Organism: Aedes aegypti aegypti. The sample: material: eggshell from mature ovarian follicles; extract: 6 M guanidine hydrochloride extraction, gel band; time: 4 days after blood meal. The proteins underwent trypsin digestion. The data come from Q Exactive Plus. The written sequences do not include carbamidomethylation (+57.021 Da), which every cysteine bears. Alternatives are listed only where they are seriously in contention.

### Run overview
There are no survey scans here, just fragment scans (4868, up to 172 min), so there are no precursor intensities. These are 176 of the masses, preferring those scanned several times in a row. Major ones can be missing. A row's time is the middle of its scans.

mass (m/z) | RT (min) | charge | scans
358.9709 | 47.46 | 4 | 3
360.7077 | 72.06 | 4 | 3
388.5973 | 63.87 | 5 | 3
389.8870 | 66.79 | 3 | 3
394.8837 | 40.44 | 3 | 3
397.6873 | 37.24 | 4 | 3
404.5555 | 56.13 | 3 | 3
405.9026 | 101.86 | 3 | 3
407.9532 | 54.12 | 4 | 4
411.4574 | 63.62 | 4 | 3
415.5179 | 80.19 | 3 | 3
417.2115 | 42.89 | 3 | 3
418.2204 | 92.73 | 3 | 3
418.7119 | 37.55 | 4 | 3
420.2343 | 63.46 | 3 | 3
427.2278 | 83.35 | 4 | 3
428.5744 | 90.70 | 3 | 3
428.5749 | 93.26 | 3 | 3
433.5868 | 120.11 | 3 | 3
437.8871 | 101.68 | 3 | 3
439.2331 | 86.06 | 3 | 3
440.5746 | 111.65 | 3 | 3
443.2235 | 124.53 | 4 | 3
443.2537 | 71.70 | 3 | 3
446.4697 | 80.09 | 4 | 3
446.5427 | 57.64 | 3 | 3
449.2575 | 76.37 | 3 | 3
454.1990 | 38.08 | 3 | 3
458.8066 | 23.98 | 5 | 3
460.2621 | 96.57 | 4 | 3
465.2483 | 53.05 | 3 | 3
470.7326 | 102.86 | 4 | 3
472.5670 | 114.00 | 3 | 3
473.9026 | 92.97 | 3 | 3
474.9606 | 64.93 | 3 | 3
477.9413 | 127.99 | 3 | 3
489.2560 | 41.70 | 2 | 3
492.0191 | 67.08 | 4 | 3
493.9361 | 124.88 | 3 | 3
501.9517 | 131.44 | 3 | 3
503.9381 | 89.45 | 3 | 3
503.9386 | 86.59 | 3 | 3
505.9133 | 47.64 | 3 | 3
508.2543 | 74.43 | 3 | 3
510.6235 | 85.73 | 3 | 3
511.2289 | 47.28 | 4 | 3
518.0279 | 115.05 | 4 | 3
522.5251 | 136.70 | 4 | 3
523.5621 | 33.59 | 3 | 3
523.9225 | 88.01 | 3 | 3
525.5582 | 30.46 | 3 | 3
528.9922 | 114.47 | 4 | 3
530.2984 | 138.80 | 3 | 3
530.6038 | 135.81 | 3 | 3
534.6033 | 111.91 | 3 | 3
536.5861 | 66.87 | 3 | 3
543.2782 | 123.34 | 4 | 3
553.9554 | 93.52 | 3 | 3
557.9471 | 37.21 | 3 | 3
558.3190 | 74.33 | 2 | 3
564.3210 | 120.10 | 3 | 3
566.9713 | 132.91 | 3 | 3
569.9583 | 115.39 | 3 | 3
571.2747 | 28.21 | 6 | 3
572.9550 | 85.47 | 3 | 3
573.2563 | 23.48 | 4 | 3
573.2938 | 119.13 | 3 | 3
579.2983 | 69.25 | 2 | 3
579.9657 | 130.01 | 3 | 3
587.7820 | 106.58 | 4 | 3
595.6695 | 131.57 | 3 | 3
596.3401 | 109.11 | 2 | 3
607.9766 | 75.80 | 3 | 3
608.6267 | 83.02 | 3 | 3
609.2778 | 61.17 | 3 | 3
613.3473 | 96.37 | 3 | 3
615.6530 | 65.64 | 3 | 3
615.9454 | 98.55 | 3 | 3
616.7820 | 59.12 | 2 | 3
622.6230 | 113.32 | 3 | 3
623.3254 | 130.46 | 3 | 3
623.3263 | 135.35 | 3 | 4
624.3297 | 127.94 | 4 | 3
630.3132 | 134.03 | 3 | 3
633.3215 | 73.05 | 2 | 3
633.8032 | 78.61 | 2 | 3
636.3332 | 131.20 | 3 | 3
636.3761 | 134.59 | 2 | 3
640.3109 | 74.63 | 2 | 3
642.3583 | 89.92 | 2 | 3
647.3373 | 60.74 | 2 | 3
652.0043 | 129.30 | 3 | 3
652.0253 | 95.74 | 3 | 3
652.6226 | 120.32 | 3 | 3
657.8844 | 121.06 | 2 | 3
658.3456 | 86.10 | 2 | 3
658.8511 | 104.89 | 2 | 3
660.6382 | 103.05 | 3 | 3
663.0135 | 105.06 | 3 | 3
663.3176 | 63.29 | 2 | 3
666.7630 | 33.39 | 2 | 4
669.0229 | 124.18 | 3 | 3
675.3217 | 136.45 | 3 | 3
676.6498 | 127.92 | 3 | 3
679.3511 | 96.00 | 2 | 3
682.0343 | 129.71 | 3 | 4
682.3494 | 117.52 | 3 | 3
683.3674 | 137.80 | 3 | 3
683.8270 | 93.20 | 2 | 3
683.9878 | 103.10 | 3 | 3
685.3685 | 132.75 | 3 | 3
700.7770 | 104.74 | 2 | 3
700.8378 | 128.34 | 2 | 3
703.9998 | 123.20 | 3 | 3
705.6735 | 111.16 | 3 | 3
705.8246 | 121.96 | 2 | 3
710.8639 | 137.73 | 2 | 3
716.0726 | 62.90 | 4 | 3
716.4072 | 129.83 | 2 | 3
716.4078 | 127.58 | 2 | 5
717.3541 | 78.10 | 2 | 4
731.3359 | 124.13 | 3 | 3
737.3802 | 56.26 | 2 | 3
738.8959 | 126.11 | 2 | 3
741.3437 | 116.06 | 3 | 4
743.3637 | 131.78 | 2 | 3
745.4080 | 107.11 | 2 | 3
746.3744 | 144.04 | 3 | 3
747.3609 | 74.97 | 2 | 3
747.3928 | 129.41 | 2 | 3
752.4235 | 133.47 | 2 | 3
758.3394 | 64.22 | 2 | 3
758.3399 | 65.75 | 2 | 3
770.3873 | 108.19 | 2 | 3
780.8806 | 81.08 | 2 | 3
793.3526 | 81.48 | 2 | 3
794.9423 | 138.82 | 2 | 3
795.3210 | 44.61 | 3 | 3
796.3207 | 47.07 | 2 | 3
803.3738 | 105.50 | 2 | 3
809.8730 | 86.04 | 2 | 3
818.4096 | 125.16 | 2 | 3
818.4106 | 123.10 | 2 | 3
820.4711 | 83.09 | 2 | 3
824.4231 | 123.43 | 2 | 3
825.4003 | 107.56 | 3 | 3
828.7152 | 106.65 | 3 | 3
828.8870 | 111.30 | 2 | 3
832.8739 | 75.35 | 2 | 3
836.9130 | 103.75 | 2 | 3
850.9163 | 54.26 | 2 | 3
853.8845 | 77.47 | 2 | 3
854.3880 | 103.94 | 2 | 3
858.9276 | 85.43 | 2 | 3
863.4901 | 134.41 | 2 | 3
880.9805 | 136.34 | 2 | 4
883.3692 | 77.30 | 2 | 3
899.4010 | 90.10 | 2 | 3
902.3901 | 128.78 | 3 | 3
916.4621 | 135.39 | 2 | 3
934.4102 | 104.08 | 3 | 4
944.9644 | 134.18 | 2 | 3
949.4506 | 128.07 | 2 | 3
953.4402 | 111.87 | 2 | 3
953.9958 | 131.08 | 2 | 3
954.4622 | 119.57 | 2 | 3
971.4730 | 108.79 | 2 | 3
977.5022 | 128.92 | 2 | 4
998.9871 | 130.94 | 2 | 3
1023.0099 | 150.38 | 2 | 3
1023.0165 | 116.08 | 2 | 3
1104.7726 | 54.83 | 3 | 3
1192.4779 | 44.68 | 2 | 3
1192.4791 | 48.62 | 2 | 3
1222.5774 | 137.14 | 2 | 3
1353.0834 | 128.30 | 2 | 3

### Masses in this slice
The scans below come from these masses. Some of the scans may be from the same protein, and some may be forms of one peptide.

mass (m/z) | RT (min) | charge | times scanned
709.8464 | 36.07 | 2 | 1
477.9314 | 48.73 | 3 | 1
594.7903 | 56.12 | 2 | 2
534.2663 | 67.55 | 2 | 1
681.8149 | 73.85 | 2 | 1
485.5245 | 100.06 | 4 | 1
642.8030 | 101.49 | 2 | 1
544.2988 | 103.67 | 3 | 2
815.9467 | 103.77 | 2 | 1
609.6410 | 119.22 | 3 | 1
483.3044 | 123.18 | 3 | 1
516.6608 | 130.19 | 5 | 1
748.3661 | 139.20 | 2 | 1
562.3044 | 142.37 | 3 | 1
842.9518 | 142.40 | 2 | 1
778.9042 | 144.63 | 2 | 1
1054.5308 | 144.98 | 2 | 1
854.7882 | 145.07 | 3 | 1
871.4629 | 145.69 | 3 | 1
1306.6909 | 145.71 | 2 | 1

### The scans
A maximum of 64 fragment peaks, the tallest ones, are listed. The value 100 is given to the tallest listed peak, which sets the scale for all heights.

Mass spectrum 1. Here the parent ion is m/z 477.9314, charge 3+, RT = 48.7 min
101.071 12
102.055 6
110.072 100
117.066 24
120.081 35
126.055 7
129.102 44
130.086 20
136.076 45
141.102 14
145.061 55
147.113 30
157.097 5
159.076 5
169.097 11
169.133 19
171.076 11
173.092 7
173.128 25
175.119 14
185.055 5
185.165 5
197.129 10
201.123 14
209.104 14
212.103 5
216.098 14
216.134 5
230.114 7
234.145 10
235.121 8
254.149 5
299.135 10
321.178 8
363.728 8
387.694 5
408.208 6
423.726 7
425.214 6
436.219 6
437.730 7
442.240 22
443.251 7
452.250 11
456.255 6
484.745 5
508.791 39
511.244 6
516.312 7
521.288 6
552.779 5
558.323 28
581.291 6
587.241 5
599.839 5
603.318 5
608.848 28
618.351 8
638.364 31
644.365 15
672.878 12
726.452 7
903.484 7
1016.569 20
Candidate peptides:
#1 SGATVLERPLSSSK, 0.99
Source protein: Indole-3-acetaldehyde oxidase (AaeL_AAEL006157, Q177D6)
Interpreted peaks: {"102.055": "immonium E", "117.066": "a2", "129.102": "y1-H2O", "130.086": "y1-NH3", "145.061": "b2", "147.113": "y1", "212.103": "internal GAT-H2O", "216.098": "b3", "216.134": "y2-H2O", "230.114": "internal GAT", "234.145": "y2", "299.135": "b4-H2O", "321.178": "y3", "408.208": "y4", "443.251": "internal TVLE", "452.250": "y8++", "456.255": "b9++", "508.791": "y9++", "521.288": "y5", "558.323": "y10++", "599.839": "y11-H2O++", "608.848": "y11++", "618.351": "y6", "644.365": "y12++", "672.878": "y13++", "903.484": "y8", "1016.569": "y9"}

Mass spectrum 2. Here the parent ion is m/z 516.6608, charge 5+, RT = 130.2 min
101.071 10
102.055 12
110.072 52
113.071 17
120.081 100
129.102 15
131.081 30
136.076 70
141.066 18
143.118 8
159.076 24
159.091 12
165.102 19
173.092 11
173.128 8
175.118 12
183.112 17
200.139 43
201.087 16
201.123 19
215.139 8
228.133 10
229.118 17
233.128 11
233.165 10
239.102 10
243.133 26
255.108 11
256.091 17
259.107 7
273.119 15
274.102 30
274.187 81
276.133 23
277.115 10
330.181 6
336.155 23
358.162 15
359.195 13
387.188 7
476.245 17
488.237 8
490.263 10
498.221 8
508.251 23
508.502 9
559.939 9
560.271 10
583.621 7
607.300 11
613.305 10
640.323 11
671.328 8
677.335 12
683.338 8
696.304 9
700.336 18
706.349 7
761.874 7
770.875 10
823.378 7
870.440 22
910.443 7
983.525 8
Candidate peptides:
#1 GTNLFQVAAHEFGHSLGLSHSDVR, 0.99
Source protein: AAEL005666-PA (AaeL_AAEL005666, A0A1S4FB79)
Interpreted peaks: {"101.071": "immonium Q", "102.055": "immonium E", "110.072": "immonium H", "120.081": "immonium F", "131.081": "a2", "141.066": "b2-H2O", "159.076": "b2", "173.128": "internal SL-CO", "175.118": "y1", "183.112": "internal SL-H2O", "200.139": "internal NL-CO", "201.123": "internal SL", "228.133": "internal NL", "255.108": "b3-H2O", "256.091": "b3-NH3", "259.107": "internal EF-H2O", "273.119": "b3", "274.187": "y2", "276.133": "internal FQ", "277.115": "internal EF", "476.245": "y4", "559.939": "y15+++", "560.271": "y15+++ isotope", "583.621": "y16+++", "607.300": "y17+++", "613.305": "y5", "640.323": "y18+++", "700.336": "y6", "706.349": "y13++", "761.874": "y14-H2O++", "770.875": "y14++", "870.440": "y8", "910.443": "y17++", "983.525": "y9"}

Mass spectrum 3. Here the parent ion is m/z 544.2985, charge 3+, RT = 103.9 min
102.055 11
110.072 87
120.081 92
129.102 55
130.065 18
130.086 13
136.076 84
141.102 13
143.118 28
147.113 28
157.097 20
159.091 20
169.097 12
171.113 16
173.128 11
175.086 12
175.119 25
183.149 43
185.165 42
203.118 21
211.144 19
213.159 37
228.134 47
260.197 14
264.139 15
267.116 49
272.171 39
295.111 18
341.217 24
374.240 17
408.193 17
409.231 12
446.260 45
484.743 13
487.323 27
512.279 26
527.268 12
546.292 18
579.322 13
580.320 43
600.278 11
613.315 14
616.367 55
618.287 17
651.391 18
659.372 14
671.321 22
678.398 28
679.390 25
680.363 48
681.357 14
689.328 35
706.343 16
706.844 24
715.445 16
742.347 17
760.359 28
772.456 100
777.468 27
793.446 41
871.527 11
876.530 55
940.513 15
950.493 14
Candidate peptides:
#1 AVQM[Oxidation]TAAAVGVELNLK, 0.99
Source protein: glutathione transferase (GSTD1, A0A1S4EXN7)
Interpreted peaks: {"102.055": "immonium E", "129.102": "y1-H2O", "130.086": "y1-NH3", "143.118": "a2", "147.113": "y1", "171.113": "b2", "228.134": "internal AVG", "260.197": "y2", "341.217": "internal LNL", "374.240": "y3", "487.323": "y4", "600.278": "b6-H2O", "616.367": "y5", "618.287": "b6", "671.321": "b7-H2O", "689.328": "b7", "760.359": "b8", "772.456": "y7", "871.527": "y8"}

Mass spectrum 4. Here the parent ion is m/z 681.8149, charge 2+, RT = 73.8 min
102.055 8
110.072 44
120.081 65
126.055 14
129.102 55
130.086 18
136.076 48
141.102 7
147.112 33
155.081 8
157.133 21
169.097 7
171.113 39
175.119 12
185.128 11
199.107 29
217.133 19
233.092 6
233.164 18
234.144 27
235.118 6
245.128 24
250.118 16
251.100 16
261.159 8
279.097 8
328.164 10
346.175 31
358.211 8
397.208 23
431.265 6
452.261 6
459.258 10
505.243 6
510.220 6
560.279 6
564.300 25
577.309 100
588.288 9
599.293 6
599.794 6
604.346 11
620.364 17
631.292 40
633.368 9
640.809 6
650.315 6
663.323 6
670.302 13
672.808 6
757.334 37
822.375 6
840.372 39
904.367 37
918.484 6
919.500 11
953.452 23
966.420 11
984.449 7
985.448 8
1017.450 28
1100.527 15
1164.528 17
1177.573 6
Candidate peptides:
#1 TPFLM[Oxidation]SGTDYSK, 0.99
Source protein: acetyl-CoA C-acyltransferase (AaeL_AAEL002296, A0A1S4F1C3)
Interpreted peaks: {"120.081": "immonium F", "129.102": "y1-H2O", "130.086": "y1-NH3", "136.076": "immonium Y", "147.112": "y1", "171.113": "a2", "199.107": "b2", "217.133": "internal PF-CO", "233.092": "internal YS-H2O", "233.164": "internal FL-CO", "234.144": "y2", "245.128": "internal PF", "251.100": "internal YS", "261.159": "internal FL", "279.097": "internal DY", "328.164": "b3-H2O", "346.175": "b3", "358.211": "internal PFL", "397.208": "y3", "431.265": "a4", "459.258": "b4", "505.243": "internal PFLM[Oxidation]", "588.288": "b5-H2O", "599.293": "y11-CH4SO++", "599.794": "y11-CH4SO++ isotope", "631.292": "y11++", "670.302": "y6", "672.808": "p-H2O++", "757.334": "y7", "840.372": "y8-CH4SO", "904.367": "y8", "953.452": "y9-CH4SO", "966.420": "b9", "1017.450": "y9", "1100.527": "y10-CH4SO", "1164.528": "y10"}

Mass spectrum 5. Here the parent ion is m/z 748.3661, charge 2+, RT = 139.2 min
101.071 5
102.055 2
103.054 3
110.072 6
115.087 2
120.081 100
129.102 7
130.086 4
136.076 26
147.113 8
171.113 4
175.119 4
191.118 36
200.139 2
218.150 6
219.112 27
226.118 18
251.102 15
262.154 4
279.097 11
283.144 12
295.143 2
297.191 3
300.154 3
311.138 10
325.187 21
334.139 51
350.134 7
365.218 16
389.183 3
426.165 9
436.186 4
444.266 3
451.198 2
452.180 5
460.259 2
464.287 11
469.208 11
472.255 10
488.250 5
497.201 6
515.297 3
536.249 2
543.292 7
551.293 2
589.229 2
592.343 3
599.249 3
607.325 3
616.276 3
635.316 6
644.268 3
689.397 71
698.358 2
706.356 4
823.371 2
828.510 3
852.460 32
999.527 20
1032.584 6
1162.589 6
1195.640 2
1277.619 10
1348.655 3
Candidate peptides:
#1 FADYFYPQVFAK, 0.99
Source protein: glutathione transferase (GSTD1, A0A1S4EXN7)
Interpreted peaks: {"101.071": "immonium Q", "120.081": "immonium F", "129.102": "y1-H2O", "130.086": "y1-NH3", "136.076": "immonium Y", "147.113": "y1", "191.118": "a2", "200.139": "y2-H2O", "218.150": "y2", "219.112": "b2", "226.118": "internal PQ", "251.102": "internal DY-CO", "279.097": "internal DY", "283.144": "internal YF-CO", "311.138": "internal YF", "325.187": "internal PQV", "334.139": "b3", "350.134": "internal ADY", "365.218": "y3", "389.183": "internal YPQ", "426.165": "internal DYF", "464.287": "y4", "469.208": "a4", "472.255": "internal PQVF", "488.250": "internal YPQV", "497.201": "b4", "536.249": "internal FYPQ", "543.292": "internal PQVFA", "589.229": "internal DYFY", "592.343": "y5", "616.276": "a5", "644.268": "b5", "689.397": "y6", "852.460": "y7", "999.527": "y8", "1162.589": "y9", "1277.619": "y10", "1348.655": "y11"}

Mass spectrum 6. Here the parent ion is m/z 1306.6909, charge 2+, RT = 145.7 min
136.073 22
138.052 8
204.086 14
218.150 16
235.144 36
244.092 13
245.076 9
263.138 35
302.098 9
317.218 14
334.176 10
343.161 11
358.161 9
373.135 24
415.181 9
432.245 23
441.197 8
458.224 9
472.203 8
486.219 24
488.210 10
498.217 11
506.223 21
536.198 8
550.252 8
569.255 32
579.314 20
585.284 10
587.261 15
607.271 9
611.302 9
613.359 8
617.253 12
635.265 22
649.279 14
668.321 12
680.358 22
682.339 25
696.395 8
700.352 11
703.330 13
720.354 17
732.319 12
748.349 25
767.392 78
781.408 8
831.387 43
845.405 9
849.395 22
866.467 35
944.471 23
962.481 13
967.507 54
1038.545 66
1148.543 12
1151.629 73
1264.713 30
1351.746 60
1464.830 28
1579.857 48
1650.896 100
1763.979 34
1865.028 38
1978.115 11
Candidate peptides:
#1 YVAGDELTIADLSILATVSTFDVAK, 0.99
Source protein: glutathione transferase (GSTD1, A0A1S4EXN7)
Interpreted peaks: {"136.073": "immonium Y", "218.150": "y2", "235.144": "a2", "244.092": "internal AGD", "245.076": "internal DE", "263.138": "b2", "302.098": "internal GDE", "317.218": "y3", "334.176": "b3", "343.161": "internal VAGD", "358.161": "internal DEL", "373.135": "internal AGDE", "415.181": "internal GDEL", "432.245": "y4", "488.210": "b5-H2O", "506.223": "b5", "579.314": "y5", "607.271": "a6", "617.253": "b6-H2O", "635.265": "b6", "680.358": "y6", "720.354": "a7", "748.349": "b7", "767.392": "y7", "831.387": "b8-H2O", "849.395": "b8", "866.467": "y8", "944.471": "b9-H2O", "962.481": "b9", "967.507": "y9", "1038.545": "y10", "1148.543": "b11", "1151.629": "y11", "1264.713": "y12", "1351.746": "y13", "1464.830": "y14", "1579.857": "y15", "1650.896": "y16", "1763.979": "y17", "1865.028": "y18", "1978.115": "y19"}

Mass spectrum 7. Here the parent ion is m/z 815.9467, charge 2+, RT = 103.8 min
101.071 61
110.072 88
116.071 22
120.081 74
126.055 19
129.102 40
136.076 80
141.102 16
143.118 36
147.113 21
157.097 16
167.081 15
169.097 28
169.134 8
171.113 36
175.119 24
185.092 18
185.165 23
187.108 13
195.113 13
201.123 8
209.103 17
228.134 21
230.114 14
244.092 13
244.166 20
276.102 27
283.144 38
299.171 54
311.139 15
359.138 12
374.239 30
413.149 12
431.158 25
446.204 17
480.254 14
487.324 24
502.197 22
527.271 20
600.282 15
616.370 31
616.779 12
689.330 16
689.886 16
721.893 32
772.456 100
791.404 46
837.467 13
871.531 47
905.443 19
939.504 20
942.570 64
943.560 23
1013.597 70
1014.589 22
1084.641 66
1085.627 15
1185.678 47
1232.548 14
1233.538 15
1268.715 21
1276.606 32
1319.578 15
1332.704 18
The same neutral mass as scan 3, at another charge and at about the same time. Recurring here: that scan's b2, b7, y1, y3, y4, y5, y7 and y8.
Candidate peptides:
#1 AVQM[Oxidation]TAAAVGVELNLK, 0.99
Source protein: glutathione transferase (GSTD1, A0A1S4EXN7)
Interpreted peaks: {"101.071": "immonium Q", "129.102": "y1-H2O", "143.118": "a2", "147.113": "y1", "171.113": "b2", "228.134": "internal AVG", "299.171": "b3", "374.239": "y3", "446.204": "b4", "487.324": "y4", "600.282": "b6-H2O", "616.370": "y5", "689.330": "b7", "721.893": "y14-H2O++", "772.456": "y7", "871.531": "y8", "942.570": "y9", "1013.597": "y10", "1084.641": "y11", "1185.678": "y12", "1268.715": "y13-CH4SO", "1332.704": "y13"}

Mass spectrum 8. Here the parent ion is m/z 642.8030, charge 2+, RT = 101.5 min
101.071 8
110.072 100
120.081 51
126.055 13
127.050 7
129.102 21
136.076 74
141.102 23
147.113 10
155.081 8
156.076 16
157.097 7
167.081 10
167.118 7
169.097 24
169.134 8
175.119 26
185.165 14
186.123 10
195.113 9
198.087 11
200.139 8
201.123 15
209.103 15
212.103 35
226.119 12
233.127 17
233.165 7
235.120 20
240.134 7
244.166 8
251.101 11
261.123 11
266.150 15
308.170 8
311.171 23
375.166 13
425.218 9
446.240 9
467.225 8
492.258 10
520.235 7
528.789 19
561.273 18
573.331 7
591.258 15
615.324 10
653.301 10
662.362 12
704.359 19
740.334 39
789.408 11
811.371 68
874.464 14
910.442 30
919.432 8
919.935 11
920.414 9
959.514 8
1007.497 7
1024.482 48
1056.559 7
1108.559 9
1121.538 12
Candidate peptides:
#1 YPNVASWYER, 0.99
Source protein: glutathione transferase (GSTD1, A0A1S4EXN7)
Interpreted peaks: {"136.076": "immonium Y", "175.119": "y1", "233.127": "a2", "261.123": "b2", "311.171": "internal PNV", "375.166": "b3", "467.225": "y3", "561.273": "y9++", "653.301": "y4", "740.334": "y5", "811.371": "y6", "910.442": "y7", "1024.482": "y8", "1121.538": "y9"}

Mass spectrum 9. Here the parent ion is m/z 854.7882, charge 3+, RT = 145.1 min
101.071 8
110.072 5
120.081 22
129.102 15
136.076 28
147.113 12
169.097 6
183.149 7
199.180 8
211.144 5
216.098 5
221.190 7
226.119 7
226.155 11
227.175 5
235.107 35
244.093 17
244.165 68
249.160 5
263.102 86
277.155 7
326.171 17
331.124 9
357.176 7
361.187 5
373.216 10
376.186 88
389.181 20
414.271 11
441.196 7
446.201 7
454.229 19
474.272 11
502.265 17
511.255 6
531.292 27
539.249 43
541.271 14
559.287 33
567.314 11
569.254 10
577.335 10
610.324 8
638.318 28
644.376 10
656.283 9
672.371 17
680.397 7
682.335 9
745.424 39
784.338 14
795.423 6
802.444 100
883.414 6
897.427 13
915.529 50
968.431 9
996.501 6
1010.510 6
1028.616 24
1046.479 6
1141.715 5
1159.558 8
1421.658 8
Candidate peptides:
#1 DFLYVSQDPIDQLLLGPAYGIPK, 0.99
Source protein: acetyl-CoA C-acyltransferase (AaeL_AAEL002296, A0A1S4F1C3)
Interpreted peaks: {"101.071": "immonium Q", "120.081": "immonium F", "129.102": "y1-H2O", "136.076": "immonium Y", "147.113": "y1", "169.097": "internal PA", "183.149": "internal PI-CO", "199.180": "internal LL-CO", "211.144": "internal PI", "216.098": "internal SQ", "226.119": "internal GPA", "226.155": "y2-H2O", "227.175": "internal LL", "235.107": "a2", "244.093": "internal QD", "244.165": "y2", "249.160": "internal LY-CO", "263.102": "b2", "277.155": "internal LY", "326.171": "internal DPI", "331.124": "internal SQD", "357.176": "internal IDQ", "373.216": "y7++", "376.186": "b3", "389.181": "internal GPAY", "414.271": "y4", "441.196": "internal DPID", "454.229": "internal QDPI", "502.265": "internal PAYGI", "511.255": "a4", "539.249": "b4", "567.314": "internal PIDQL", "577.335": "y5", "610.324": "a5", "638.318": "b5", "680.397": "internal PIDQLL", "745.424": "y7", "802.444": "y8", "915.529": "y9", "968.431": "b8", "1028.616": "y10", "1421.658": "b12"}

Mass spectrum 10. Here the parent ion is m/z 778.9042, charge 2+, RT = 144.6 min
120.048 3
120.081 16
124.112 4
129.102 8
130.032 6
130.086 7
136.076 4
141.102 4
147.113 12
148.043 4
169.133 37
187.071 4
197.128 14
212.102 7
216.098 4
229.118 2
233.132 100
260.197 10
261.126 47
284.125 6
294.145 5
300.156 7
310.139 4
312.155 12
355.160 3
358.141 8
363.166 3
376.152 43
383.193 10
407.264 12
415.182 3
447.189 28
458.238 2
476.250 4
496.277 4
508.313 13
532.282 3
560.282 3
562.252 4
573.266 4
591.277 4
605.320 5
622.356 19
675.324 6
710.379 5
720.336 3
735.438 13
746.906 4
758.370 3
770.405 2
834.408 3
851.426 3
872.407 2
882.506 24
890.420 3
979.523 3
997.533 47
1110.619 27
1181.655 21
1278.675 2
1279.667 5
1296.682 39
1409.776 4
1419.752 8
Candidate peptides:
#1 M[Oxidation]LDALDFLNTFLK, 0.99
Source protein: glutathione transferase (GSTD1, A0A1S4EXN7)
Interpreted peaks: {"120.048": "a1", "120.081": "immonium F", "129.102": "y1-H2O", "130.086": "y1-NH3", "147.113": "y1", "187.071": "internal DA", "197.128": "b2-CH4SO", "216.098": "internal NT", "229.118": "internal LD", "233.132": "a2", "260.197": "y2", "261.126": "b2", "300.156": "internal LDA", "312.155": "b3-CH4SO", "358.141": "b3-H2O", "363.166": "internal NTF", "376.152": "b3", "383.193": "b4-CH4SO", "407.264": "y3", "415.182": "internal DALD", "447.189": "b4", "476.250": "internal FLNT", "496.277": "b5-CH4SO", "508.313": "y4", "622.356": "y5", "735.438": "y6", "746.906": "p-CH4SO++", "758.370": "b7-CH4SO", "882.506": "y7", "979.523": "y8-H2O", "997.533": "y8", "1110.619": "y9", "1181.655": "y10", "1278.675": "y11-H2O", "1279.667": "y11-NH3", "1296.682": "y11", "1409.776": "y12"}

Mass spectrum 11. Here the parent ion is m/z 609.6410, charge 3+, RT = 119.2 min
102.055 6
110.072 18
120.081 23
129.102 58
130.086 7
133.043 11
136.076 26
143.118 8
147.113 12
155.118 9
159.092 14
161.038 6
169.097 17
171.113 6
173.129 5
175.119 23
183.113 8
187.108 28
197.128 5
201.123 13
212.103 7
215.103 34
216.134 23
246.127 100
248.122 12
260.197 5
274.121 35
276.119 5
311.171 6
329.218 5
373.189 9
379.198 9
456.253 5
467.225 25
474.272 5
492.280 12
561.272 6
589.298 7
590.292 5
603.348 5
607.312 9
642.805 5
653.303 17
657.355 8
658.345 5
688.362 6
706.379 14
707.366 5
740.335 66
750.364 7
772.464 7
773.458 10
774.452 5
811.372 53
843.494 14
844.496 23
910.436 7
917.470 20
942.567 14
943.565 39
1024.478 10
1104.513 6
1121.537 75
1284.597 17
Relative to scan 8, the neutral mass is about 542.31 Da heavier. Recurring here: that scan's y3, y4, y5, y6, y7, y8, y9 and y9++. Moved by the same mass: that scan's b3 to 917.470 (b8 here).
Candidate peptides:
#1 VDLSKYPNVASWYER, 0.99
Source protein: glutathione transferase (GSTD1, A0A1S4EXN7)
Interpreted peaks: {"102.055": "immonium E", "136.076": "immonium Y", "143.118": "internal VA-CO", "159.092": "immonium W", "171.113": "internal VA", "173.129": "internal LS-CO", "175.119": "y1", "183.113": "internal LS-H2O", "187.108": "a2", "201.123": "internal LS", "212.103": "internal PN", "215.103": "b2", "216.134": "internal SK", "311.171": "internal PNV", "329.218": "internal LSK", "379.198": "internal SKY", "467.225": "y3", "492.280": "internal LSKY", "561.272": "y9++", "642.805": "y10++", "653.303": "y4", "688.362": "b6-H2O", "706.379": "b6", "740.335": "y5", "750.364": "y12++", "811.372": "y6", "910.436": "y7", "917.470": "b8", "1024.478": "y8", "1104.513": "y9-NH3", "1121.537": "y9", "1284.597": "y10"}

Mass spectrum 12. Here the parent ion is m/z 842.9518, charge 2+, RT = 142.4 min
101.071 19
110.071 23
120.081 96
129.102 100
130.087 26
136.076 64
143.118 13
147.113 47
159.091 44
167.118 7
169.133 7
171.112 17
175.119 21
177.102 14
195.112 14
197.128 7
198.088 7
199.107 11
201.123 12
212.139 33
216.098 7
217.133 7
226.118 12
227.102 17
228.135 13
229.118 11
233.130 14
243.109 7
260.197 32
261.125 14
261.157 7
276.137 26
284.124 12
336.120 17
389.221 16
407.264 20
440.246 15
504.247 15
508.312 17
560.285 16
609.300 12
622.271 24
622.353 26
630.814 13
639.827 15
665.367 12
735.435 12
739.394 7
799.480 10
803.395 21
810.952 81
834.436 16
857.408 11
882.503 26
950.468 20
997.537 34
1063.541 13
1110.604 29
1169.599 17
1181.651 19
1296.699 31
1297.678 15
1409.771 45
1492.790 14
Compared with scan 10, the neutral mass is about 128.10 Da heavier. Recurring here: that scan's y5, y6, y7, y8, y9, y10, y11 and y12. Shifted by that mass: that scan's b2 to 389.221 (b3 here), b3 to 504.247 (b4 here).
Candidate peptides:
#1 KM[Oxidation]LDALDFLNTFLK, 0.99
Source protein: glutathione transferase (GSTD1, A0A1S4EXN7)
Interpreted peaks: {"120.081": "immonium F", "129.102": "y1-H2O", "130.087": "y1-NH3", "147.113": "y1", "198.088": "internal NT-H2O", "201.123": "internal LD-CO", "212.139": "b2-CH4SO", "216.098": "internal NT", "228.135": "internal LN", "229.118": "internal LD", "233.130": "internal M[Oxidation]L-CO", "260.197": "y2", "261.125": "internal M[Oxidation]L", "261.157": "internal FL", "276.137": "b2", "389.221": "b3", "407.264": "y3", "440.246": "b4-CH4SO", "504.247": "b4", "508.312": "y4", "622.353": "y5", "630.814": "b11-H2O++", "639.827": "b11++", "735.435": "y6", "739.394": "b7-CH4SO", "803.395": "b7", "810.952": "p-CH4SO++", "834.436": "p-NH3++", "882.503": "y7", "950.468": "b8", "997.537": "y8", "1063.541": "b9", "1110.604": "y9", "1181.651": "y10", "1296.699": "y11", "1409.771": "y12"}

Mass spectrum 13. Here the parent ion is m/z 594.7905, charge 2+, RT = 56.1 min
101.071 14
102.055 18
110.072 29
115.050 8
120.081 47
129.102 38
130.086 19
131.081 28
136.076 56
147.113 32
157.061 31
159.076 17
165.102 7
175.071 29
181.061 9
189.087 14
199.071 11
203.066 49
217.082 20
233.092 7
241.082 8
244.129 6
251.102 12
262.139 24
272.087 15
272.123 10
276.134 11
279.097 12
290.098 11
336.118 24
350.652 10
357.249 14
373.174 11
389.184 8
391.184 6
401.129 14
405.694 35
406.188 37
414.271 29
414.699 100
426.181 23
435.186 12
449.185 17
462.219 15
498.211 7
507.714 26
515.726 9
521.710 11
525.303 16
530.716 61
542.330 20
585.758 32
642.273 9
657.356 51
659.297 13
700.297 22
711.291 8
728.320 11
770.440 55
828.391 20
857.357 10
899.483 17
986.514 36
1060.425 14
Candidate peptides:
#1 SDSELDQGPLK, 0.99
Source protein: Uncharacterized protein (110675626, A0A6I8TTW8)
Interpreted peaks: {"101.071": "immonium Q", "102.055": "immonium E", "129.102": "y1-H2O", "130.086": "y1-NH3", "147.113": "y1", "175.071": "a2", "203.066": "b2", "272.087": "b3-H2O", "290.098": "b3", "357.249": "y3", "401.129": "b4-H2O", "414.271": "y4", "525.303": "y5-NH3", "542.330": "y5", "657.356": "y6", "770.440": "y7", "899.483": "y8", "986.514": "y9"}

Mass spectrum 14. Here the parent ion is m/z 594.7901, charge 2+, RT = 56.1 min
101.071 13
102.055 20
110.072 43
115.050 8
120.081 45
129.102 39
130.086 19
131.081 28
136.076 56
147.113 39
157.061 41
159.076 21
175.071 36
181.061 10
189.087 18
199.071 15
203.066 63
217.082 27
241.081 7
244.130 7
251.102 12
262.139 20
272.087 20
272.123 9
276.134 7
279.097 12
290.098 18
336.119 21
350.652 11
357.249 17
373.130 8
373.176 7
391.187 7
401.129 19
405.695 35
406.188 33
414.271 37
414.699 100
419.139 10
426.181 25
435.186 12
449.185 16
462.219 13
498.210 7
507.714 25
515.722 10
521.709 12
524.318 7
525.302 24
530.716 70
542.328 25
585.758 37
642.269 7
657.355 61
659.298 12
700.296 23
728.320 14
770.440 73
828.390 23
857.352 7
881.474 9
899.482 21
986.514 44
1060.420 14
Same precursor as scan 13 and at about the same time. Recurring here: that scan's y1, y3, y4, y5, y6, y7, y8 and y9.
Candidate peptides:
#1 SDSELDQGPLK, 0.99
Source protein: Uncharacterized protein (110675626, A0A6I8TTW8)
Interpreted peaks: {"101.071": "immonium Q", "102.055": "immonium E", "129.102": "y1-H2O", "130.086": "y1-NH3", "147.113": "y1", "175.071": "a2", "203.066": "b2", "272.087": "b3-H2O", "290.098": "b3", "357.249": "y3", "401.129": "b4-H2O", "414.271": "y4", "419.139": "b4", "525.302": "y5-NH3", "542.328": "y5", "657.355": "y6", "770.440": "y7", "881.474": "y8-H2O", "899.482": "y8", "986.514": "y9"}

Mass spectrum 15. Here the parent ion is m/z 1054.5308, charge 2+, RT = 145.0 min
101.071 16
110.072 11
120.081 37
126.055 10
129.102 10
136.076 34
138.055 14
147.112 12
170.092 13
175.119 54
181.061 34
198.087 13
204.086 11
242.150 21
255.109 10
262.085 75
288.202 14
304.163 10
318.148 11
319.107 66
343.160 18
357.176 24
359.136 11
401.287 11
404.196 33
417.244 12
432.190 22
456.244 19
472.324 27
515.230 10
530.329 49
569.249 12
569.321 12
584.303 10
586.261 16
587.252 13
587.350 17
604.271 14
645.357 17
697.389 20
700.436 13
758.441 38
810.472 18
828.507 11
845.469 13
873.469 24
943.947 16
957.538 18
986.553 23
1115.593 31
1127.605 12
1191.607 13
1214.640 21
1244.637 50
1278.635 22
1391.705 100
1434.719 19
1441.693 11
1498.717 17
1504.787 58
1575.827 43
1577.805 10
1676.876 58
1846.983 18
Candidate peptides:
#1 NM[Oxidation]GLTALFEELDLDLLER, 0.99
Source protein: AAEL002720-PA (SRPN20, Q17HE2)
Interpreted peaks: {"120.081": "immonium F", "175.119": "y1", "198.087": "b2-CH4SO", "255.109": "b3-CH4SO", "262.085": "b2", "304.163": "y2", "318.148": "internal M[Oxidation]GL", "319.107": "b3", "404.196": "a4", "417.244": "y3", "432.190": "b4", "515.230": "b5-H2O", "530.329": "y4", "586.261": "b6-H2O", "587.252": "b6-NH3", "604.271": "b6", "645.357": "y5", "758.441": "y6", "873.469": "y7", "986.553": "y8", "1115.593": "y9", "1244.637": "y10", "1391.705": "y11", "1504.787": "y12", "1575.827": "y13", "1676.876": "y14", "1846.983": "y16"}

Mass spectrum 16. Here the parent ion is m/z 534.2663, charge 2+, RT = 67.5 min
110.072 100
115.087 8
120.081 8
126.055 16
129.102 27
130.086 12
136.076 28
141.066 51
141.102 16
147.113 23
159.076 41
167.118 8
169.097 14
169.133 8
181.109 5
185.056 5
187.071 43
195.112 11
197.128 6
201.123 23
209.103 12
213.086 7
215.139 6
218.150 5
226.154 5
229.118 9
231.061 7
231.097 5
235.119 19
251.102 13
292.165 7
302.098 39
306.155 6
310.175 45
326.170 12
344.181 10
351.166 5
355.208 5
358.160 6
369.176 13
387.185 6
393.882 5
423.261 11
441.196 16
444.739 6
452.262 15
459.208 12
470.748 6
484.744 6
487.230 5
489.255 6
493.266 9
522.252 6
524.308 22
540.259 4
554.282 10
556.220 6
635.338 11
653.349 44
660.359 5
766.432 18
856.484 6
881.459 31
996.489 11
Candidate peptides:
#1 ADDIETIYK, 0.99
Source protein: Large ribosomal subunit protein uL18 (RpL5, Q1HQU2)
Interpreted peaks: {"129.102": "y1-H2O", "130.086": "y1-NH3", "136.076": "immonium Y", "147.113": "y1", "159.076": "a2", "187.071": "b2", "292.165": "y2-H2O", "302.098": "b3", "310.175": "y2", "326.170": "internal IET-H2O", "344.181": "internal IET", "358.160": "internal DIE", "423.261": "y3", "459.208": "internal DIET", "524.308": "y4", "635.338": "y5-H2O", "653.349": "y5", "766.432": "y6", "881.459": "y7", "996.489": "y8"}

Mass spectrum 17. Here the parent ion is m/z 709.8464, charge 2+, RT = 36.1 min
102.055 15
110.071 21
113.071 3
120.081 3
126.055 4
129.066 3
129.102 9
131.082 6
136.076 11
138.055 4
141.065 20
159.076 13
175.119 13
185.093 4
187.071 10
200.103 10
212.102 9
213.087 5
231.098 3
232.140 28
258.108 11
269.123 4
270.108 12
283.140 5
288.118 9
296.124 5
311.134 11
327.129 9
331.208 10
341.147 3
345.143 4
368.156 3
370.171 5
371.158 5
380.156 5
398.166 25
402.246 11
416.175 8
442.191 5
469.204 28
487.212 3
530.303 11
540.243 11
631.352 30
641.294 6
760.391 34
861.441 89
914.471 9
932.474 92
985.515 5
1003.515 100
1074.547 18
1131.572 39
Candidate peptides:
#1 GTEGAAATETQAVGR, 0.99
Source protein: AAEL002720-PA (SRPN20, Q17HE2)
Interpreted peaks: {"102.055": "immonium E", "129.066": "internal GA", "131.082": "a2", "141.065": "b2-H2O", "159.076": "b2", "175.119": "y1", "187.071": "internal EG", "200.103": "internal QA", "213.087": "internal TE-H2O", "231.098": "internal TE", "232.140": "y2", "258.108": "internal EGA", "270.108": "b3-H2O", "288.118": "b3", "327.129": "b4-H2O", "331.208": "y3", "345.143": "b4", "398.166": "b5-H2O", "402.246": "y4", "416.175": "b5", "469.204": "b6-H2O", "487.212": "b6", "530.303": "y5", "540.243": "b7-H2O", "631.352": "y6", "641.294": "b8-H2O", "760.391": "y7", "861.441": "y8", "914.471": "y9-H2O", "932.474": "y9", "1003.515": "y10", "1074.547": "y11", "1131.572": "y12"}

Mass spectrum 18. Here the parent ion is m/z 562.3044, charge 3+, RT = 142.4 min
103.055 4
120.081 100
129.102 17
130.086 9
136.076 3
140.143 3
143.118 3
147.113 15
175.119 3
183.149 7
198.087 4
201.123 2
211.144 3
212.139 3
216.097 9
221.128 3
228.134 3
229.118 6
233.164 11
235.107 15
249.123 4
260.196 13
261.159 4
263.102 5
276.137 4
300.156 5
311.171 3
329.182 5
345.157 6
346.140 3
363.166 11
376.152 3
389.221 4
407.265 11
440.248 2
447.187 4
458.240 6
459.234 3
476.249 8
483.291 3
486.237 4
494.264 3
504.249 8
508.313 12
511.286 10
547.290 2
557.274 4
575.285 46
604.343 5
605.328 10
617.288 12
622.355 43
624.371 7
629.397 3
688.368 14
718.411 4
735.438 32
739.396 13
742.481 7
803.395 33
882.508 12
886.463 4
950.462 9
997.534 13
The same neutral mass as scan 12, in a different charge state and at about the same time. Recurring here: that scan's y1, y2, y3, y4, y5, y6, y7 and y8.
Candidate peptides:
#1 KM[Oxidation]LDALDFLNTFLK, 0.99
Source protein: glutathione transferase (GSTD1, A0A1S4EXN7)
Interpreted peaks: {"120.081": "immonium F", "129.102": "y1-H2O", "130.086": "y1-NH3", "147.113": "y1", "198.087": "internal NT-H2O", "201.123": "internal LD-CO", "212.139": "b2-CH4SO", "216.097": "internal NT", "221.128": "internal TF-CO", "228.134": "internal LN", "229.118": "internal LD", "233.164": "internal FL-CO", "235.107": "internal DF-CO", "249.123": "internal TF", "260.196": "y2", "261.159": "internal FL", "263.102": "internal DF", "276.137": "b2", "300.156": "internal LDA", "311.171": "internal LNT-H2O", "329.182": "internal LNT", "345.157": "internal NTF-H2O", "363.166": "internal NTF", "376.152": "internal M[Oxidation]LD", "389.221": "b3", "407.265": "y3", "440.248": "b4-CH4SO", "447.187": "internal M[Oxidation]LDA", "476.249": "a4", "486.237": "b4-H2O", "504.249": "b4", "508.313": "y4", "511.286": "b5-CH4SO", "547.290": "a5", "557.274": "b5-H2O", "575.285": "b5", "604.343": "y5-H2O", "605.328": "y5-NH3", "622.355": "y5", "624.371": "b6-CH4SO", "688.368": "b6", "718.411": "y6-NH3", "735.438": "y6", "739.396": "b7-CH4SO", "803.395": "b7", "882.508": "y7", "886.463": "b8-CH4SO", "950.462": "b8", "997.534": "y8"}

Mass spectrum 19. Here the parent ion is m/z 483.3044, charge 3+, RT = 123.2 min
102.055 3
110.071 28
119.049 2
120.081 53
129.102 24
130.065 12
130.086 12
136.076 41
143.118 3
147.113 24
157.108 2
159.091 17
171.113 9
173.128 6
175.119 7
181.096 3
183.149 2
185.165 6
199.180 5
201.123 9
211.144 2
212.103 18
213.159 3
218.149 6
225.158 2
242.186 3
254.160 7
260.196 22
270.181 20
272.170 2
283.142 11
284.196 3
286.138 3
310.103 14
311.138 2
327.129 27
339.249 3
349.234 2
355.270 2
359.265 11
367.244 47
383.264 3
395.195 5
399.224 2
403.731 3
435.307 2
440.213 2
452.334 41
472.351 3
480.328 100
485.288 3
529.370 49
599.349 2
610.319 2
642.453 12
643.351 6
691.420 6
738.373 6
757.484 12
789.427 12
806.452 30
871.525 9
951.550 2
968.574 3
Candidate peptides:
#1 RPLLPNDLGLVLK, 0.99
Source protein: Uncharacterized protein (5579514, A0A6I8TGL8)
Interpreted peaks: {"129.102": "y1-H2O", "130.086": "y1-NH3", "143.118": "internal LG-CO", "147.113": "y1", "171.113": "internal LG", "175.119": "b3-H2O++", "183.149": "internal PL-CO", "185.165": "internal LV-CO", "211.144": "internal PL", "212.103": "internal PN", "213.159": "internal LV", "242.186": "y2-H2O", "254.160": "b2", "260.196": "y2", "270.181": "internal GLV", "284.196": "internal LGL", "286.138": "internal DLG", "327.129": "internal PND", "339.249": "a3", "349.234": "b3-H2O", "359.265": "y3", "367.244": "b3", "383.264": "internal LGLV", "399.224": "internal DLGL", "403.731": "b7++", "440.213": "internal LPND", "452.334": "a4", "472.351": "y4", "480.328": "b4", "529.370": "y5", "610.319": "internal PNDLGL", "642.453": "y6", "691.420": "b6", "757.484": "y7", "789.427": "b7-NH3", "806.452": "b7", "871.525": "y8", "951.550": "y9-NH3", "968.574": "y9"}

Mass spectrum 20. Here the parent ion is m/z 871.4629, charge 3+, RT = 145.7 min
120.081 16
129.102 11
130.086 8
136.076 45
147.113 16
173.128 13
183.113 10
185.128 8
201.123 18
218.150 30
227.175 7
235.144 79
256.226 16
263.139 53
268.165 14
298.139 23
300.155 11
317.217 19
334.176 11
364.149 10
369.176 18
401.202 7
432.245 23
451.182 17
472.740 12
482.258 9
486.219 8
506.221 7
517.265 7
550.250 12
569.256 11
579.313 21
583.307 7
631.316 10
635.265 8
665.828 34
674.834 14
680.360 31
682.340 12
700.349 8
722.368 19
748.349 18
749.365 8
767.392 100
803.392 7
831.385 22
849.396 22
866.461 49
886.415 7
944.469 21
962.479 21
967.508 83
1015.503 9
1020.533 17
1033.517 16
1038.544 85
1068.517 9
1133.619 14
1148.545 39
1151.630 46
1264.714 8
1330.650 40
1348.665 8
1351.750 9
The same neutral mass as scan 6, in a different charge state and at about the same time. The peaks in common include that scan's y6, y7, y8, y9, y10, y11, y12 and y13.
Candidate peptides:
#1 YVAGDELTIADLSILATVSTFDVAK, 0.99
Source protein: glutathione transferase (GSTD1, A0A1S4EXN7)
Interpreted peaks: {"120.081": "immonium F", "129.102": "y1-H2O", "130.086": "y1-NH3", "136.076": "immonium Y", "147.113": "y1", "185.128": "internal IA", "201.123": "y2-NH3", "218.150": "y2", "227.175": "internal IL", "235.144": "a2", "263.139": "b2", "300.155": "internal IAD", "317.217": "y3", "334.176": "b3", "364.149": "internal TFD", "401.202": "internal TIAD", "432.245": "y4", "451.182": "internal STFD", "506.221": "b5", "579.313": "y5", "635.265": "b6", "680.360": "y6", "748.349": "b7", "767.392": "y7", "831.385": "b8-H2O", "849.396": "b8", "866.461": "y8", "944.469": "b9-H2O", "962.479": "b9", "967.508": "y9", "1015.503": "b10-H2O", "1020.533": "y10-H2O", "1033.517": "b10", "1038.544": "y10", "1133.619": "y11-H2O", "1148.545": "b11", "1151.630": "y11", "1264.714": "y12", "1330.650": "b13-H2O", "1348.665": "b13", "1351.750": "y13"}

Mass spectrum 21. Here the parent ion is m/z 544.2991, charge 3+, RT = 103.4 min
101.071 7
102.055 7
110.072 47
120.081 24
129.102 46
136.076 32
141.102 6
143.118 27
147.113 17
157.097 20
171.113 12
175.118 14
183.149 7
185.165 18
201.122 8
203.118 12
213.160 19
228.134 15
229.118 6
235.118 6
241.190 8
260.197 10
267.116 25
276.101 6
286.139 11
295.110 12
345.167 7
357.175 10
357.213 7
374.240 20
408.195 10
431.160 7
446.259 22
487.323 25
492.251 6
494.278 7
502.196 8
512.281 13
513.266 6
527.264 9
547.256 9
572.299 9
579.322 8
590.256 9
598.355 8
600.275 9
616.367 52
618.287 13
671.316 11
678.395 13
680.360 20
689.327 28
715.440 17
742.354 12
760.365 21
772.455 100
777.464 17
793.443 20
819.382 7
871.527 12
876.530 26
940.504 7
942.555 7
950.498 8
Same precursor as scan 3. Recurring here: that scan's b8, y1, y2, y3, y4, y5, y7 and y8.
Candidate peptides:
#1 AVQM[Oxidation]TAAAVGVELNLK, 0.99
Source protein: glutathione transferase (GSTD1, A0A1S4EXN7)
Interpreted peaks: {"101.071": "immonium Q", "102.055": "immonium E", "129.102": "y1-H2O", "143.118": "a2", "147.113": "y1", "157.097": "internal VG", "171.113": "b2", "201.122": "internal VE-CO", "228.134": "internal VQ", "229.118": "internal VE", "260.197": "y2", "276.101": "internal QM[Oxidation]", "286.139": "internal GVE", "357.175": "internal ELN", "357.213": "y3-NH3", "374.240": "y3", "487.323": "y4", "547.256": "b5", "598.355": "y5-H2O", "600.275": "b6-H2O", "616.367": "y5", "618.287": "b6", "671.316": "b7-H2O", "689.327": "b7", "715.440": "y6", "742.354": "b8-H2O", "760.365": "b8", "772.455": "y7", "871.527": "y8", "942.555": "y9"}

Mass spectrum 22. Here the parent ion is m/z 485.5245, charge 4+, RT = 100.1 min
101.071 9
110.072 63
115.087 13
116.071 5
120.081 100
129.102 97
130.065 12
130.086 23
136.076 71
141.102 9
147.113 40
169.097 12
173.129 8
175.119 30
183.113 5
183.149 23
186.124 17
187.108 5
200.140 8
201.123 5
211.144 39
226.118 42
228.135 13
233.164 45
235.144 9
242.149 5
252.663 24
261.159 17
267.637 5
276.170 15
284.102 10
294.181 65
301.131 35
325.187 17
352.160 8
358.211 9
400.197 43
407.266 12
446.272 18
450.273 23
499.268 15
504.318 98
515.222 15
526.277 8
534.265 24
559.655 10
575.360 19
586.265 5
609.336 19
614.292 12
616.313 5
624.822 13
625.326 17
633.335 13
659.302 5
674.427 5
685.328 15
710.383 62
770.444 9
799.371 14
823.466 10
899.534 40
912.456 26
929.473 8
Candidate peptides:
#1 VYHVDANLKPQVAPLFK, 0.99
Source protein: AAEL002720-PA (SRPN20, Q17HE2)
Interpreted peaks: {"101.071": "immonium Q", "110.072": "immonium H", "120.081": "immonium F", "129.102": "y1-H2O", "130.086": "y1-NH3", "136.076": "immonium Y", "141.102": "internal AP-CO", "147.113": "y1", "169.097": "internal AP", "183.149": "internal PL-CO", "200.140": "internal NL-CO", "211.144": "internal PL", "226.118": "internal PQ", "228.135": "internal NL", "233.164": "internal LF-CO", "235.144": "a2", "252.663": "y4++", "261.159": "internal LF", "276.170": "y2-H2O", "294.181": "y2", "301.131": "internal YH", "325.187": "internal PQV", "352.160": "internal HVD", "358.211": "internal PLF", "400.197": "b3", "407.266": "y3", "450.273": "y8++", "499.268": "b4", "504.318": "y4", "515.222": "internal YHVD", "559.655": "y15+++", "575.360": "y5", "614.292": "b5", "624.822": "b11-NH3++", "625.326": "b11-NH3++ isotope", "633.335": "b11++", "674.427": "y6", "685.328": "b6", "770.444": "y14++", "799.371": "b7", "823.466": "b15++", "899.534": "y8", "912.456": "b8"}

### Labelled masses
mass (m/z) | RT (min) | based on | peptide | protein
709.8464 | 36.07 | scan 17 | GTEGAAATETQAVGR | SRPN20
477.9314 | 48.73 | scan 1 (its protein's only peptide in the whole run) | SGATVLERPLSSSK | Indole-3-acetaldehyde oxidase (Q177D6) (rests on one peptide)
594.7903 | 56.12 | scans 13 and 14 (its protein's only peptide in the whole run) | SDSELDQGPLK | Uncharacterized protein (A0A6I8TTW8) (rests on one peptide)
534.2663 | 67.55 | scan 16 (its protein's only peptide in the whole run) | ADDIETIYK | RpL5 (rests on one peptide)
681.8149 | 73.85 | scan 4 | TPFLM[Oxidation]SGTDYSK | acetyl-CoA C-acyltransferase (A0A1S4F1C3)
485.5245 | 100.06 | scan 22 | VYHVDANLKPQVAPLFK | SRPN20
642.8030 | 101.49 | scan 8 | YPNVASWYER | GSTD1
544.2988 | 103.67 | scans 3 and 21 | AVQM[Oxidation]TAAAVGVELNLK | GSTD1
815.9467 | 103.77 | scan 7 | AVQM[Oxidation]TAAAVGVELNLK | GSTD1
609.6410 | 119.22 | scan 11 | VDLSKYPNVASWYER | GSTD1
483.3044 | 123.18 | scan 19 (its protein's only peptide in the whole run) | RPLLPNDLGLVLK | Uncharacterized protein (A0A6I8TGL8) (rests on one peptide)
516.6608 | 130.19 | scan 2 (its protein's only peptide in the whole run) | GTNLFQVAAHEFGHSLGLSHSDVR | AAEL005666-PA (A0A1S4FB79) (rests on one peptide)
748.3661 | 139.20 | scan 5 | FADYFYPQVFAK | GSTD1
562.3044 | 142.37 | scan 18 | KM[Oxidation]LDALDFLNTFLK | GSTD1
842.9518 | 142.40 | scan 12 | KM[Oxidation]LDALDFLNTFLK | GSTD1
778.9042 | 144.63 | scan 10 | M[Oxidation]LDALDFLNTFLK | GSTD1
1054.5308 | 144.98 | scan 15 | NM[Oxidation]GLTALFEELDLDLLER | SRPN20
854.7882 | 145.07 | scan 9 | DFLYVSQDPIDQLLLGPAYGIPK | acetyl-CoA C-acyltransferase (A0A1S4F1C3)
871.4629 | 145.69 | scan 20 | YVAGDELTIADLSILATVSTFDVAK | GSTD1
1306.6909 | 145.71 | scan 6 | YVAGDELTIADLSILATVSTFDVAK | GSTD1

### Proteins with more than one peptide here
- Scans 3, 5, 6, 7, 8, 10, 11, 12, 18, 20 and 21: 7 peptides of glutathione transferase (GSTD1, A0A1S4EXN7). These scans cover residues 14-29, 108-119, 129-142 and 146-185 of its 209 residues.
- Scans 4 and 9: 2 peptides of acetyl-CoA C-acyltransferase (AaeL_AAEL002296, A0A1S4F1C3). These scans cover residues 52-63 and 330-352 of its 469 residues.
- Scans 15, 17 and 22: 3 peptides of AAEL002720-PA (SRPN20, Q17HE2). These scans cover residues 111-127, 301-318 and 338-352 of its 387 residues.